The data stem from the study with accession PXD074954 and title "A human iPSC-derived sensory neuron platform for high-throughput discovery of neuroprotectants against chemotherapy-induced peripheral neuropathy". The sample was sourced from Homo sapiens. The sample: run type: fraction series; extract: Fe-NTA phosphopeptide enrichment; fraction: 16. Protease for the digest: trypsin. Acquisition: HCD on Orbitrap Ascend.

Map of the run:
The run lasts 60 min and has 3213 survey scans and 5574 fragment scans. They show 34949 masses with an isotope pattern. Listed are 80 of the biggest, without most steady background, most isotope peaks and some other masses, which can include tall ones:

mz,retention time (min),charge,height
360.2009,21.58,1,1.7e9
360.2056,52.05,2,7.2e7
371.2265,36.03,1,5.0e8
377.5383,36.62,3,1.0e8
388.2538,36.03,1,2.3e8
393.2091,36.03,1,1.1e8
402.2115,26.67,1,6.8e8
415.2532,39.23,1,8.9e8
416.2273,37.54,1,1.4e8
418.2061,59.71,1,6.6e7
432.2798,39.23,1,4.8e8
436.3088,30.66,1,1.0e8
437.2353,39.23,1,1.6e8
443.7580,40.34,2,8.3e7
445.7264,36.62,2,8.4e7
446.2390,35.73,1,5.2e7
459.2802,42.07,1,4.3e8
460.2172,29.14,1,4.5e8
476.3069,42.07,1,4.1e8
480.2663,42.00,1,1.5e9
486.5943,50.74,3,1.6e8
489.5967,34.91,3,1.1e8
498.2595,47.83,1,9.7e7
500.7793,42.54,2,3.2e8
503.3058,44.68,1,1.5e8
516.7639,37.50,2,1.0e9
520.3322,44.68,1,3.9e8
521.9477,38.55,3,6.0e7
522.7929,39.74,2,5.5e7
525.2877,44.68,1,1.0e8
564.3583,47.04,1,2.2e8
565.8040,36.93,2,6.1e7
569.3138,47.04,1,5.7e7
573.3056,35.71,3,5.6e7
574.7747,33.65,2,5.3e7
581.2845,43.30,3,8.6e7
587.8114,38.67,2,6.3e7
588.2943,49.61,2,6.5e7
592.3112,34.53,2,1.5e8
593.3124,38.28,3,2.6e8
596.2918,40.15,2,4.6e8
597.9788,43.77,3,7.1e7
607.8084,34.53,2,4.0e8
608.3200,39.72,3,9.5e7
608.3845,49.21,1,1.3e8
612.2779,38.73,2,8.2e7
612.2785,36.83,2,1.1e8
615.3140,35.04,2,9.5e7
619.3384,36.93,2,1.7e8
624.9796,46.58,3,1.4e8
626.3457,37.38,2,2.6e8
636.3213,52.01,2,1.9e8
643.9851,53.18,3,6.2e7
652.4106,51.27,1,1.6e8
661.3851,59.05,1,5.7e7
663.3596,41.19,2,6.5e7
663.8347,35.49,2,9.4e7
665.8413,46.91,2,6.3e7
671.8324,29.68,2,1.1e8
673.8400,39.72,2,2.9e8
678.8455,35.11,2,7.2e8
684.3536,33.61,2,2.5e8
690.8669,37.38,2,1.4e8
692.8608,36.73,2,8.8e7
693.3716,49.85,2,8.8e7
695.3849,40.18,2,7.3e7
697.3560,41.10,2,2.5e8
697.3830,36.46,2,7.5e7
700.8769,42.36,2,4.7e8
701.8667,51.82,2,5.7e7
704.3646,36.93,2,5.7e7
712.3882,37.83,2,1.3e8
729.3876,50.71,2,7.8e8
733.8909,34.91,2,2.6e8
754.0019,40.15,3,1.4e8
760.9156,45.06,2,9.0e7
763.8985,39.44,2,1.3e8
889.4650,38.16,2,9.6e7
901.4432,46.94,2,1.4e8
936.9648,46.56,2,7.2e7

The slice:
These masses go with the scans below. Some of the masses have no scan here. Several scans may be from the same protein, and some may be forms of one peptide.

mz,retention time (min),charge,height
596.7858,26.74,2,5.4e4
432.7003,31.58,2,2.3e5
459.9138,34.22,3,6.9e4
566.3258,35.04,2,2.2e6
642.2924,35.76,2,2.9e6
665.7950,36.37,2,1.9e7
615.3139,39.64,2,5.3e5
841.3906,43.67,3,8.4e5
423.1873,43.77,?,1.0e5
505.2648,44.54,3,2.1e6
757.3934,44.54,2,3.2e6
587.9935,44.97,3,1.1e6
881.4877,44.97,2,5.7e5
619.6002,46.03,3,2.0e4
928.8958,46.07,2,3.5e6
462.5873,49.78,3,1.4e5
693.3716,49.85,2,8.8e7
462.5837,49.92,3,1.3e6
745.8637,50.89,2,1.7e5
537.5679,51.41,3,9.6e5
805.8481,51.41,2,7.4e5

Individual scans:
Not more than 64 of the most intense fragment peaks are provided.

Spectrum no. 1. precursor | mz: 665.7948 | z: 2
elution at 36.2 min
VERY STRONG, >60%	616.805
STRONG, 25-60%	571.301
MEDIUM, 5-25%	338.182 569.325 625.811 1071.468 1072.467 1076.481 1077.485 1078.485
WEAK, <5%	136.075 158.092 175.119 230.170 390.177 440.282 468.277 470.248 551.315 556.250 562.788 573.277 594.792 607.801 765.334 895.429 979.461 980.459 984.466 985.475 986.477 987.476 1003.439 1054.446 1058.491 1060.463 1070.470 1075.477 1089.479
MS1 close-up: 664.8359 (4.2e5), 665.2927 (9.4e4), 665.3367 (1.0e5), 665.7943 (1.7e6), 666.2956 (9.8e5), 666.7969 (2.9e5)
Putative peptide: (+304.21)-YTPC(+57.02)S(+79.97)YR [0.95]
Protein: Frizzled-3 (FZD3, Q9NPG1)
Peaks accounted for:
175.119: y1
338.182: y2
468.277: b1
569.325: b2
158.092: y1-NH3
765.334: y6-H3PO4
551.315: b2-H2O
895.429: b5-H3PO4
1058.491: b6-H3PO4
440.282: a1
616.805: p-H3PO4++
136.075: imm. Y

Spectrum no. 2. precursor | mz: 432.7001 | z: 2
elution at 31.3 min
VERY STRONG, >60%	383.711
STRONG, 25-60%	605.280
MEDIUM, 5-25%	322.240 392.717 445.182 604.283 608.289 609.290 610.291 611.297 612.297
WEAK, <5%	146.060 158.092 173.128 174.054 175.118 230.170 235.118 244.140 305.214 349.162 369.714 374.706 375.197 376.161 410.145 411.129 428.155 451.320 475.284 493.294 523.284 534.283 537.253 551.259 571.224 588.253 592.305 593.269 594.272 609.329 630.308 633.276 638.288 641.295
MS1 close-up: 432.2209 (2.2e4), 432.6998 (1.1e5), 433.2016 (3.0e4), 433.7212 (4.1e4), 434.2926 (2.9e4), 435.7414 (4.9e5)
Putative peptide: not identified

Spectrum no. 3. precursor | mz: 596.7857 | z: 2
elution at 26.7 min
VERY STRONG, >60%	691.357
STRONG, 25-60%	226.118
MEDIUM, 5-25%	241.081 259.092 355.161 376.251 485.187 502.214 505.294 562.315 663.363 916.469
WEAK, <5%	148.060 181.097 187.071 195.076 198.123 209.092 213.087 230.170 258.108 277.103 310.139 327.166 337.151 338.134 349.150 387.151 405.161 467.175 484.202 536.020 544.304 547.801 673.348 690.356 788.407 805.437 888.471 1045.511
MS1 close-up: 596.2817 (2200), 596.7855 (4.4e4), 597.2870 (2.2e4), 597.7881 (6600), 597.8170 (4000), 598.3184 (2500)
Putative peptide: (+304.21)-AEGEPQEE [0.99]
Protein: Bcl-2-associated transcription factor 1 (BCLAF1, Q9NYF8)
Peaks accounted for:
148.060: y1
277.103: y2
405.161: y3
502.214: y4
376.251: b1
505.294: b2
562.315: b3
691.357: b4
788.407: b5
916.469: b6
1045.511: b7
259.092: y2-H2O
387.151: y3-H2O
484.202: y4-H2O
485.187: y4-NH3
544.304: b3-H2O
673.348: b4-H2O
663.363: a4
888.471: a6
187.071: int. EG
198.123: int. PQ-CO
226.118: int. PQ
258.108: int. QE
337.151: int. EPQ-H2O
355.161: int. EPQ

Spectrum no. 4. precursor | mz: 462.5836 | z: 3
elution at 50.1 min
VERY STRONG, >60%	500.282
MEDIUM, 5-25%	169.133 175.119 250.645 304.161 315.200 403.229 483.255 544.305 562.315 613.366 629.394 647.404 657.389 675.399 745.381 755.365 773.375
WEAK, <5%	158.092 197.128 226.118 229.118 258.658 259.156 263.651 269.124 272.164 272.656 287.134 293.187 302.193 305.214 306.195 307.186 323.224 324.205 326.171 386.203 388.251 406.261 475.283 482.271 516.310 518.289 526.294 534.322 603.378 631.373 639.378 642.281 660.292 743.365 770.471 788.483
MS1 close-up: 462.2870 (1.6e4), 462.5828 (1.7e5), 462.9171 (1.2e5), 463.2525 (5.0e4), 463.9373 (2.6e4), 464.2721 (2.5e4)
Putative peptide: (+304.21)-TS(+79.97)SIIPVER [0.80]; or (+304.21)-TSS(+79.97)IIPVER [0.15]; or (+304.21)-T(+79.97)SSIIPVER [0.05]
Protein: Receptor-type tyrosine-protein phosphatase zeta (PTPRZ1, P23471)
Peaks accounted for under the best match:
175.119: y1
304.161: y2
403.229: y3
500.282: y4
250.645: y4++
613.366: y5
307.186: y5++
406.261: b1
660.292: b3
773.375: b4
158.092: y1-NH3
287.134: y2-NH3
386.203: y3-NH3
482.271: y4-H2O
483.255: y4-NH3
475.283: b2-H3PO4
562.315: b3-H3PO4
642.281: b3-H2O
675.399: b4-H3PO4
755.365: b4-H2O
788.483: b5-H3PO4
745.381: a4
169.133: int. PV-CO
197.128: int. PV
229.118: int. VE
326.171: int. PVE
305.214: intact tag

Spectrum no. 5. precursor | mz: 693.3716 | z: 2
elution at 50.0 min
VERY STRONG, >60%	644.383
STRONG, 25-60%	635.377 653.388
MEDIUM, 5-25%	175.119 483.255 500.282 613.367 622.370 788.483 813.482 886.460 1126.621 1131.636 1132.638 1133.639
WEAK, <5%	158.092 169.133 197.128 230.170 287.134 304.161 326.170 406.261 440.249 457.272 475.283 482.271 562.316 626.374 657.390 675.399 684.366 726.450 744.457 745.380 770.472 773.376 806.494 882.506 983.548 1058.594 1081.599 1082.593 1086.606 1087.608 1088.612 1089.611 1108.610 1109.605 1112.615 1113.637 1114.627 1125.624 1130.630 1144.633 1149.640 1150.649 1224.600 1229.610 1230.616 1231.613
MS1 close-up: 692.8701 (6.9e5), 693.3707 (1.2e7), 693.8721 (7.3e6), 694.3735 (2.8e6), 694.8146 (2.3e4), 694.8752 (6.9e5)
Putative peptide: (+304.21)-TS(+79.97)SIIPVER [0.90]; or (+304.21)-TSS(+79.97)IIPVER [0.05]
Protein: Receptor-type tyrosine-protein phosphatase zeta (PTPRZ1, P23471)
Peaks accounted for under the best match:
175.119: y1
304.161: y2
500.282: y4
613.367: y5
726.450: y6
813.482: y7
406.261: b1
773.376: b4
886.460: b5
158.092: y1-NH3
287.134: y2-NH3
482.271: y4-H2O
483.255: y4-NH3
882.506: y8-H3PO4
475.283: b2-H3PO4
562.316: b3-H3PO4
675.399: b4-H3PO4
788.483: b5-H3PO4
1113.637: b8-H3PO4
745.380: a4
644.383: p-H3PO4++
684.366: p-H2O++
169.133: int. PV-CO
197.128: int. PV
326.170: int. PVE

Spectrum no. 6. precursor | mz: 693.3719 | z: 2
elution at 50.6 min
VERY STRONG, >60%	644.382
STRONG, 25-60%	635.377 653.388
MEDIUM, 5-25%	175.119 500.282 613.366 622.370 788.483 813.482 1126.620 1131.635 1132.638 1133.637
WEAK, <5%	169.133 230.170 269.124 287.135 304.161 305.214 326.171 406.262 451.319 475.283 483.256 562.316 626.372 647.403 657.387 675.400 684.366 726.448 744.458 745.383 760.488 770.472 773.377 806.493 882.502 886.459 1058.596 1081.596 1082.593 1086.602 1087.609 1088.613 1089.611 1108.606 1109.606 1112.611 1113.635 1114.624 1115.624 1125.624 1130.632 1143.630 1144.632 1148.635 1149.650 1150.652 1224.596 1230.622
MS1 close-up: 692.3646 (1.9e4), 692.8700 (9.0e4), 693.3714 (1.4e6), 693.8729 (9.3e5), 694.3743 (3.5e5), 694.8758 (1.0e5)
The same precursor as scan 5. The peaks in common include scan 5's b4, b5, y1, y2, y4, y5, y6 and y7.
Putative peptide: (+304.21)-TS(+79.97)SIIPVER [0.90]; or (+304.21)-TSS(+79.97)IIPVER [0.05]
Protein: Receptor-type tyrosine-protein phosphatase zeta (PTPRZ1, P23471)
Peaks accounted for under the best match:
175.119: y1
304.161: y2
500.282: y4
613.366: y5
726.448: y6
813.482: y7
406.262: b1
773.377: b4
886.459: b5
287.135: y2-NH3
483.256: y4-NH3
882.502: y8-H3PO4
475.283: b2-H3PO4
562.316: b3-H3PO4
675.400: b4-H3PO4
788.483: b5-H3PO4
745.383: a4
644.382: p-H3PO4++
684.366: p-H2O++
326.171: int. PVE
305.214: intact tag

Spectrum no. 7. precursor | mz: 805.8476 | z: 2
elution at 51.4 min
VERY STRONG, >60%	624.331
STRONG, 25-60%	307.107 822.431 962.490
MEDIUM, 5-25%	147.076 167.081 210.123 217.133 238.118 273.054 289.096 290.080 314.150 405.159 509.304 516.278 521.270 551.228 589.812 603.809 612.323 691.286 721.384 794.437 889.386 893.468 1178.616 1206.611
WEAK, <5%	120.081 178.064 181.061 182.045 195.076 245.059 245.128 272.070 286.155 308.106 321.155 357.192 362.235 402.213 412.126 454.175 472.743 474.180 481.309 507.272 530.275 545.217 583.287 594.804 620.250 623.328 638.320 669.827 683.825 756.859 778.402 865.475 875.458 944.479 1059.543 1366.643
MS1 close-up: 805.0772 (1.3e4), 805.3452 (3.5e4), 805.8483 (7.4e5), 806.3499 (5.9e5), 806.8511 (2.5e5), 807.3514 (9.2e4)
Putative peptide: (+304.21)-GFDPTAS(+79.97)PFC(+57.02)Q [0.99]
Protein: Zinc finger CCCH domain-containing protein 4 (ZC3H4, Q9UPT8)
Peaks accounted for:
147.076: y1
307.107: y2
454.175: y3
551.228: y4
362.235: b1
509.304: b2
624.331: b3
721.384: b4
822.431: b5
893.468: b6
289.096: y2-H2O
290.080: y2-NH3
620.250: y5-H3PO4
691.286: y6-H3PO4
889.386: y8-H3PO4
875.458: b6-H2O
962.490: b7-H3PO4
1059.543: b8-H3PO4
1206.611: b9-H3PO4
1366.643: b10-H3PO4
481.309: a2
794.437: a5
865.475: a6
756.859: p-H3PO4++
217.133: int. PF-CO
245.128: int. PF
308.106: int. FC(+57.02)
405.159: int. PFC(+57.02)
412.126: int. S(+79.97)PF
120.081: imm. F

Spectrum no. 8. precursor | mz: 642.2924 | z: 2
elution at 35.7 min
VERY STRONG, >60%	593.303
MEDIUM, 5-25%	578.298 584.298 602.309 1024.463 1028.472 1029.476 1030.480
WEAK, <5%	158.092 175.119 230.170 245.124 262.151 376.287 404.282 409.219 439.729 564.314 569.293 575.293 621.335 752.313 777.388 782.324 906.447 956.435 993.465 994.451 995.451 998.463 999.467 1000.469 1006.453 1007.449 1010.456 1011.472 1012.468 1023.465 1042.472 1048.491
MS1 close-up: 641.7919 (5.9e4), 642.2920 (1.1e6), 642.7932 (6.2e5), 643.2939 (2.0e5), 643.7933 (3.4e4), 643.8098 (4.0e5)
Putative peptide: (+304.21)-VC(+57.02)GS(+79.97)SFSR [0.55]; or (+304.21)-VC(+57.02)GSS(+79.97)FSR [0.45]
Protein: Vasoactive intestinal polypeptide receptor 2 (VIPR2, P41587)
Peaks accounted for under the best match:
175.119: y1
262.151: y2
409.219: y3
404.282: b1
564.314: b2
621.335: b3
158.092: y1-NH3
245.124: y2-NH3
782.324: y7-H3PO4
777.388: b5-H3PO4
376.287: a1
593.303: p-H3PO4++

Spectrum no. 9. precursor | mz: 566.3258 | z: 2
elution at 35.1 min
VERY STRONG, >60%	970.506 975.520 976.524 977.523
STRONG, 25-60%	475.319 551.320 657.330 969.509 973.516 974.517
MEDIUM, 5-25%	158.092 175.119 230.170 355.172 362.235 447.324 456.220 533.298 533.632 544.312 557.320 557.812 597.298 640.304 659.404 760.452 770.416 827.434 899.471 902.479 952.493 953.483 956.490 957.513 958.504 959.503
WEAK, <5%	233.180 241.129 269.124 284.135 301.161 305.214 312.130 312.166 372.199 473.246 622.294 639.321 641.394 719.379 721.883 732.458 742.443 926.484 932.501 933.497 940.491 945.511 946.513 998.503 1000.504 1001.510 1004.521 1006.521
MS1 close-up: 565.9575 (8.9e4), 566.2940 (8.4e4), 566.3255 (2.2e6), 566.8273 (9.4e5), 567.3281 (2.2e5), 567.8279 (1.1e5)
Putative peptide: (+304.21)-GLPSTAS(-18.01)GR [0.90]
Protein: Casein kinase I isoform delta (CSNK1D, P48730)
Peaks accounted for:
175.119: y1
301.161: y3
372.199: y4
473.246: y5
657.330: y7
770.416: y8
362.235: b1
475.319: b2
659.404: b4
760.452: b5
158.092: y1-NH3
284.135: y3-NH3
355.172: y4-NH3
456.220: y5-NH3
639.321: y7-H2O
640.304: y7-NH3
641.394: b4-H2O
742.443: b5-H2O
447.324: a2
732.458: a5
557.320: p-H2O++
557.812: p-NH3++
305.214: intact tag

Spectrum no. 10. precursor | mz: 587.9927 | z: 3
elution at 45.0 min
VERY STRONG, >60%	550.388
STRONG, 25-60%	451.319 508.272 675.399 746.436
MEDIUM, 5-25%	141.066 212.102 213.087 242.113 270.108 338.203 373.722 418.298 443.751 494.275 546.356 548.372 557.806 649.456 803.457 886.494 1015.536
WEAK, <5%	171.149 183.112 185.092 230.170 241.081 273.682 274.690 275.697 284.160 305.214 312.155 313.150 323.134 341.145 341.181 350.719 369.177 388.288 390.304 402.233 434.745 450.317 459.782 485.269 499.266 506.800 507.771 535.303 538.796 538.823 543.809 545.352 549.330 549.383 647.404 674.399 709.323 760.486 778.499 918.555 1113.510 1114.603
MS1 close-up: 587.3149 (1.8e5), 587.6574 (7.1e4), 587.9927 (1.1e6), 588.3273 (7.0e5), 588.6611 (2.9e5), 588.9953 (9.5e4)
Putative peptide: (+304.21)-IQEAGT(+79.97)EVVK(+304.21) [0.99]
Protein: Malate dehydrogenase, mitochondrial (MDH2, P40926)
Peaks accounted for:
451.319: y1
550.388: y2
275.697: y2++
649.456: y3
778.499: y4
418.298: b1
546.356: b2
675.399: b3
746.436: b4
803.457: b5
1113.510: b7
760.486: y4-H2O
918.555: y6-H3PO4
459.782: y6-H3PO4++
886.494: b6-H3PO4
1015.536: b7-H3PO4
1114.603: b8-H3PO4
390.304: a1
647.404: a3
305.214: intact tag

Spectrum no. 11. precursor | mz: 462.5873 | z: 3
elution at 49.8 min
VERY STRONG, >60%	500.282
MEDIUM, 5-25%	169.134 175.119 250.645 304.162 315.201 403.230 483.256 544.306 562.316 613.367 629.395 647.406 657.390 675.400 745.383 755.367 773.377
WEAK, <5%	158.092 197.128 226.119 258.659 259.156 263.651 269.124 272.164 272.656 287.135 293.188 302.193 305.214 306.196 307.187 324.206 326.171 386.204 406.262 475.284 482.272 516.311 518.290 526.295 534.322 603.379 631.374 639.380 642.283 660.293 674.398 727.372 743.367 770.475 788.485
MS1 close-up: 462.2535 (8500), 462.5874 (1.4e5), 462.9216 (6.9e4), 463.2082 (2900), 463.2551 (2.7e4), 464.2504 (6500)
The same neutral mass as scan 6, in a different charge state. Recurring here: scan 6's b1, b4, y1, y2, y4 and y5.
Putative peptide: (+304.21)-TS(+79.97)SIIPVER [0.75]; or (+304.21)-TSS(+79.97)IIPVER [0.10]
Protein: Receptor-type tyrosine-protein phosphatase zeta (PTPRZ1, P23471)
Peaks accounted for under the best match:
175.119: y1
304.162: y2
403.230: y3
500.282: y4
250.645: y4++
613.367: y5
307.187: y5++
406.262: b1
660.293: b3
773.377: b4
158.092: y1-NH3
287.135: y2-NH3
386.204: y3-NH3
482.272: y4-H2O
483.256: y4-NH3
475.284: b2-H3PO4
562.316: b3-H3PO4
642.283: b3-H2O
675.400: b4-H3PO4
755.367: b4-H2O
788.485: b5-H3PO4
745.383: a4
169.134: int. PV-CO
197.128: int. PV
326.171: int. PVE
305.214: intact tag

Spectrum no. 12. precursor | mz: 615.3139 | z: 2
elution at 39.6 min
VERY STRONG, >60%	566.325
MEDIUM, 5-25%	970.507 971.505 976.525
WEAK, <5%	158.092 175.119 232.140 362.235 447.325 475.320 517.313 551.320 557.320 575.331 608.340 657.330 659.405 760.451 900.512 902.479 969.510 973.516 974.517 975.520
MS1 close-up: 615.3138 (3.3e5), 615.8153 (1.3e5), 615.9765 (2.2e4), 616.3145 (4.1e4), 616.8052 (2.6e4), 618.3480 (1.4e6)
Against scan 9, the neutral mass is about 97.98 Da heavier. Shared peaks include scan 9's b1, b2, b4, b5 and y1.
Putative peptide: (+304.21)-GLPSTAS(+79.97)GR [0.95]
Protein: Casein kinase I isoform delta (CSNK1D, P48730)
Peaks accounted for:
175.119: y1
232.140: y2
362.235: b1
475.320: b2
659.405: b4
760.451: b5
158.092: y1-NH3
657.330: y7-H3PO4
900.512: b7-H3PO4
447.325: a2
566.325: p-H3PO4++

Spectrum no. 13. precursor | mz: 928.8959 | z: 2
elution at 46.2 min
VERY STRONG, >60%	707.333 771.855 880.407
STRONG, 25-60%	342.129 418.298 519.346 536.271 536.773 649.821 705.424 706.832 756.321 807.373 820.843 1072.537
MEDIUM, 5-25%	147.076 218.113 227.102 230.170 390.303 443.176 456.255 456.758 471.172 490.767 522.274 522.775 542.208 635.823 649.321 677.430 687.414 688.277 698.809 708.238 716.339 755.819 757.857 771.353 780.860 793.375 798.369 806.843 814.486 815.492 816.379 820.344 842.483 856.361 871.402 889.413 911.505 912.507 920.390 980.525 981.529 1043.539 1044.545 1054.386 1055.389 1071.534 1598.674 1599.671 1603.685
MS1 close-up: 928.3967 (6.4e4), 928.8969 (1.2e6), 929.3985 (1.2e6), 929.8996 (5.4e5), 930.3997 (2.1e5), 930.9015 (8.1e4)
Putative peptide: (+304.21)-LTWHS(+79.97)C(+57.02)PEDEAQ [0.99]
Protein: Chromobox protein homolog 3 (CBX3, Q13185)
Peaks accounted for:
147.076: y1
218.113: y2
688.277: y6
418.298: b1
519.346: b2
705.424: b3
842.483: b4
755.819: b9++
820.344: b10++
1054.386: y9-H3PO4
687.414: b3-H2O
911.505: b5-H3PO4
1071.534: b6-H3PO4
536.271: b6-H3PO4++
649.321: b8-H3PO4++
706.832: b9-H3PO4++
771.353: b10-H3PO4++
390.303: a1
677.430: a3
814.486: a4
342.129: int. PED
471.172: int. PEDE
542.208: int. PEDEA
536.773: b6-H3PO4++ 13C
912.507: b5-H3PO4 13C

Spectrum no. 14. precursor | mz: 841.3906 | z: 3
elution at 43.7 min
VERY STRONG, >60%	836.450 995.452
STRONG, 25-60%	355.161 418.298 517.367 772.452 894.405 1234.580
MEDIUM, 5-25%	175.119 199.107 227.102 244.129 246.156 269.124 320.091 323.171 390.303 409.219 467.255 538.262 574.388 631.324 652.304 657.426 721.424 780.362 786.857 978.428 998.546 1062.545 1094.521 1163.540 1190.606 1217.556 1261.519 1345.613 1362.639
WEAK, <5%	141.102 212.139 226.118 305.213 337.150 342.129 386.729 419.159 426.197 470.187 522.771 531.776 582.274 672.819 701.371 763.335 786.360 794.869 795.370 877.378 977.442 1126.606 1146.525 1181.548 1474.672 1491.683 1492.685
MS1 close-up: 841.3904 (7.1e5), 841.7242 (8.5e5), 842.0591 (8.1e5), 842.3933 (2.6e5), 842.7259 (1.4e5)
Putative peptide: (+304.21)-LVGM(+15.99)DPEQAS(+79.97)VTNQNEYAR [0.99]
Protein: Palmitoyltransferase ZDHHC20 (ZDHHC20, Q5W0Z9)
Peaks accounted for:
175.119: y1
246.156: y2
409.219: y3
538.262: y4
652.304: y5
780.362: y6
894.405: y7
995.452: y8
1094.521: y9
1261.519: y10
418.298: b1
517.367: b2
574.388: b3
721.424: b4
836.450: b5
1062.545: b7
1190.606: b8
763.335: y6-NH3
877.378: y7-NH3
977.442: y8-H2O
978.428: y8-NH3
1163.540: y10-H3PO4
582.274: y10-H3PO4++
1234.580: y11-H3PO4
1362.639: y12-H3PO4
1491.683: y13-H3PO4
794.869: y14-H3PO4++
657.426: b4-CH4SO
772.452: b5-CH4SO
998.546: b7-CH4SO
1126.606: b8-CH4SO
390.303: a1
199.107: int. PE-CO
227.102: int. PE
320.091: int. GM(+15.99)D
337.150: int. PEQ-H2O
342.129: int. DPE
355.161: int. PEQ
419.159: int. VGM(+15.99)D
426.197: int. PEQA
470.187: int. DPEQ
305.213: intact tag
795.370: y14-H3PO4++ 13C
1492.685: y13-H3PO4 13C

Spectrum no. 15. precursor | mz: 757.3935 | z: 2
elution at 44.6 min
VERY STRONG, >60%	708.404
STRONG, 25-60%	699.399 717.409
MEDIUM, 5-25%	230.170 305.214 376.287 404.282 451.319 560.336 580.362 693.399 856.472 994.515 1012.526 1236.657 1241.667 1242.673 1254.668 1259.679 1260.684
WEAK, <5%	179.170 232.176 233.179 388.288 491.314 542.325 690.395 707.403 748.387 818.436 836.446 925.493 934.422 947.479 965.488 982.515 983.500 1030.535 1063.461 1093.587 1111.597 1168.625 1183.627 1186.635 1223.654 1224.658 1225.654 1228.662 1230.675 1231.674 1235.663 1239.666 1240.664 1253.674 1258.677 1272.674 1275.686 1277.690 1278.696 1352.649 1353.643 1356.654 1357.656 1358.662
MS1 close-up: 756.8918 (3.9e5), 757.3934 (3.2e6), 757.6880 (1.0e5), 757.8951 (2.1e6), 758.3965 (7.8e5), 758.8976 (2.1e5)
Putative peptide: (+304.21)-VSS(+79.97)FEEK(+304.21) [0.99]
Protein: Malate dehydrogenase, mitochondrial (MDH2, P40926)
Peaks accounted for:
451.319: y1
580.362: y2
856.472: y4
404.282: b1
491.314: b2
934.422: b5
1063.461: b6
925.493: y5-H3PO4
1012.526: y6-H3PO4
560.336: b3-H3PO4
707.403: b4-H3PO4
836.446: b5-H3PO4
965.488: b6-H3PO4
376.287: a1
708.404: p-H3PO4++
748.387: p-H2O++
305.214: intact tag

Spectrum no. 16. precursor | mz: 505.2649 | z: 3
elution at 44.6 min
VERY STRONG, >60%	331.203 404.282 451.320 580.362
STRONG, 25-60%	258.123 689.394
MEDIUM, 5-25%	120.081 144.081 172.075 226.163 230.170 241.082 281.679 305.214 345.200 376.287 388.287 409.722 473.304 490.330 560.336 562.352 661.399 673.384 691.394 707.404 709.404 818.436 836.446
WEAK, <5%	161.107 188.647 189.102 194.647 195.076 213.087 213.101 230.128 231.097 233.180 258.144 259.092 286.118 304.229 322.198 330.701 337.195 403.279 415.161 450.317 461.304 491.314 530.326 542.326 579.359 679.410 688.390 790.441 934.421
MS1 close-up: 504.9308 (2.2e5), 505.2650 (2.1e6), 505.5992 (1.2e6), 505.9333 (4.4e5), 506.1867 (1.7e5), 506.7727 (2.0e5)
The same neutral mass as scan 15, in a different charge state and at about the same time. Recurring here: that scan's b1, b2, b5, y1 and y2.
Putative peptide: (+304.21)-VSS(+79.97)FEEK(+304.21) [0.95]
Protein: Malate dehydrogenase, mitochondrial (MDH2, P40926)
Peaks accounted for:
451.320: y1
226.163: y1++
580.362: y2
709.404: y3
404.282: b1
491.314: b2
934.421: b5
562.352: y2-H2O
281.679: y2-H2O++
691.394: y3-H2O
473.304: b2-H2O
560.336: b3-H3PO4
707.404: b4-H3PO4
836.446: b5-H3PO4
376.287: a1
231.097: int. EE-CO
241.082: int. EE-H2O
259.092: int. EE
120.081: imm. F
305.214: intact tag

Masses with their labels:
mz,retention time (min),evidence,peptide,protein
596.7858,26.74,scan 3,(+304.21)-AEGEPQEE,BCLAF1
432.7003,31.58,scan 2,unlabelled,-
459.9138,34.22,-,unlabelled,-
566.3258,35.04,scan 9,(+304.21)-GLPSTAS(-18.01)GR,CSNK1D
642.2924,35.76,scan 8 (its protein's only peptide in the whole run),(+304.21)-VC(+57.02)GS(+79.97)SFSR (site uncertain),VIPR2 (rests on one peptide)
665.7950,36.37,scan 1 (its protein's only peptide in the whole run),(+304.21)-YTPC(+57.02)S(+79.97)YR,FZD3 (rests on one peptide)
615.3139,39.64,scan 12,(+304.21)-GLPSTAS(+79.97)GR,CSNK1D
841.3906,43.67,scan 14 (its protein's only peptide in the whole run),(+304.21)-LVGM(+15.99)DPEQAS(+79.97)VTNQNEYAR,ZDHHC20 (rests on one peptide)
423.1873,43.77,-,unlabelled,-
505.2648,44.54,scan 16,(+304.21)-VSS(+79.97)FEEK(+304.21),MDH2
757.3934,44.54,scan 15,(+304.21)-VSS(+79.97)FEEK(+304.21),MDH2
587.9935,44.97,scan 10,(+304.21)-IQEAGT(+79.97)EVVK(+304.21),MDH2
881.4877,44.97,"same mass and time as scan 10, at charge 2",(+304.21)-IQEAGT(+79.97)EVVK(+304.21),MDH2
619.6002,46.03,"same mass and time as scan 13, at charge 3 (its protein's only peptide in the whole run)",(+304.21)-LTWHS(+79.97)C(+57.02)PEDEAQ,CBX3 (rests on one peptide)
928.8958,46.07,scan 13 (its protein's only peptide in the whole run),(+304.21)-LTWHS(+79.97)C(+57.02)PEDEAQ,CBX3 (rests on one peptide)
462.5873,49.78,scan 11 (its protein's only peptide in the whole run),(+304.21)-TS(+79.97)SIIPVER (site uncertain),PTPRZ1 (rests on one peptide)
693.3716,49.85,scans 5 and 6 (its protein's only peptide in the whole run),(+304.21)-TS(+79.97)SIIPVER (site uncertain),PTPRZ1 (rests on one peptide)
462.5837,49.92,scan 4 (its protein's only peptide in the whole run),(+304.21)-TS(+79.97)SIIPVER (site uncertain),PTPRZ1 (rests on one peptide)
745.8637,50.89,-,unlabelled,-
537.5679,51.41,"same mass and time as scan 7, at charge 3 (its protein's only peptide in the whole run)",(+304.21)-GFDPTAS(+79.97)PFC(+57.02)Q,ZC3H4 (rests on one peptide)
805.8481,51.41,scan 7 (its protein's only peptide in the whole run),(+304.21)-GFDPTAS(+79.97)PFC(+57.02)Q,ZC3H4 (rests on one peptide)

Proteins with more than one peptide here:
- Scans 10, 15 and 16: 2 peptides of Malate dehydrogenase, mitochondrial (MDH2, P40926). These scans cover residues 230-239 and 308-314 of its 338 residues.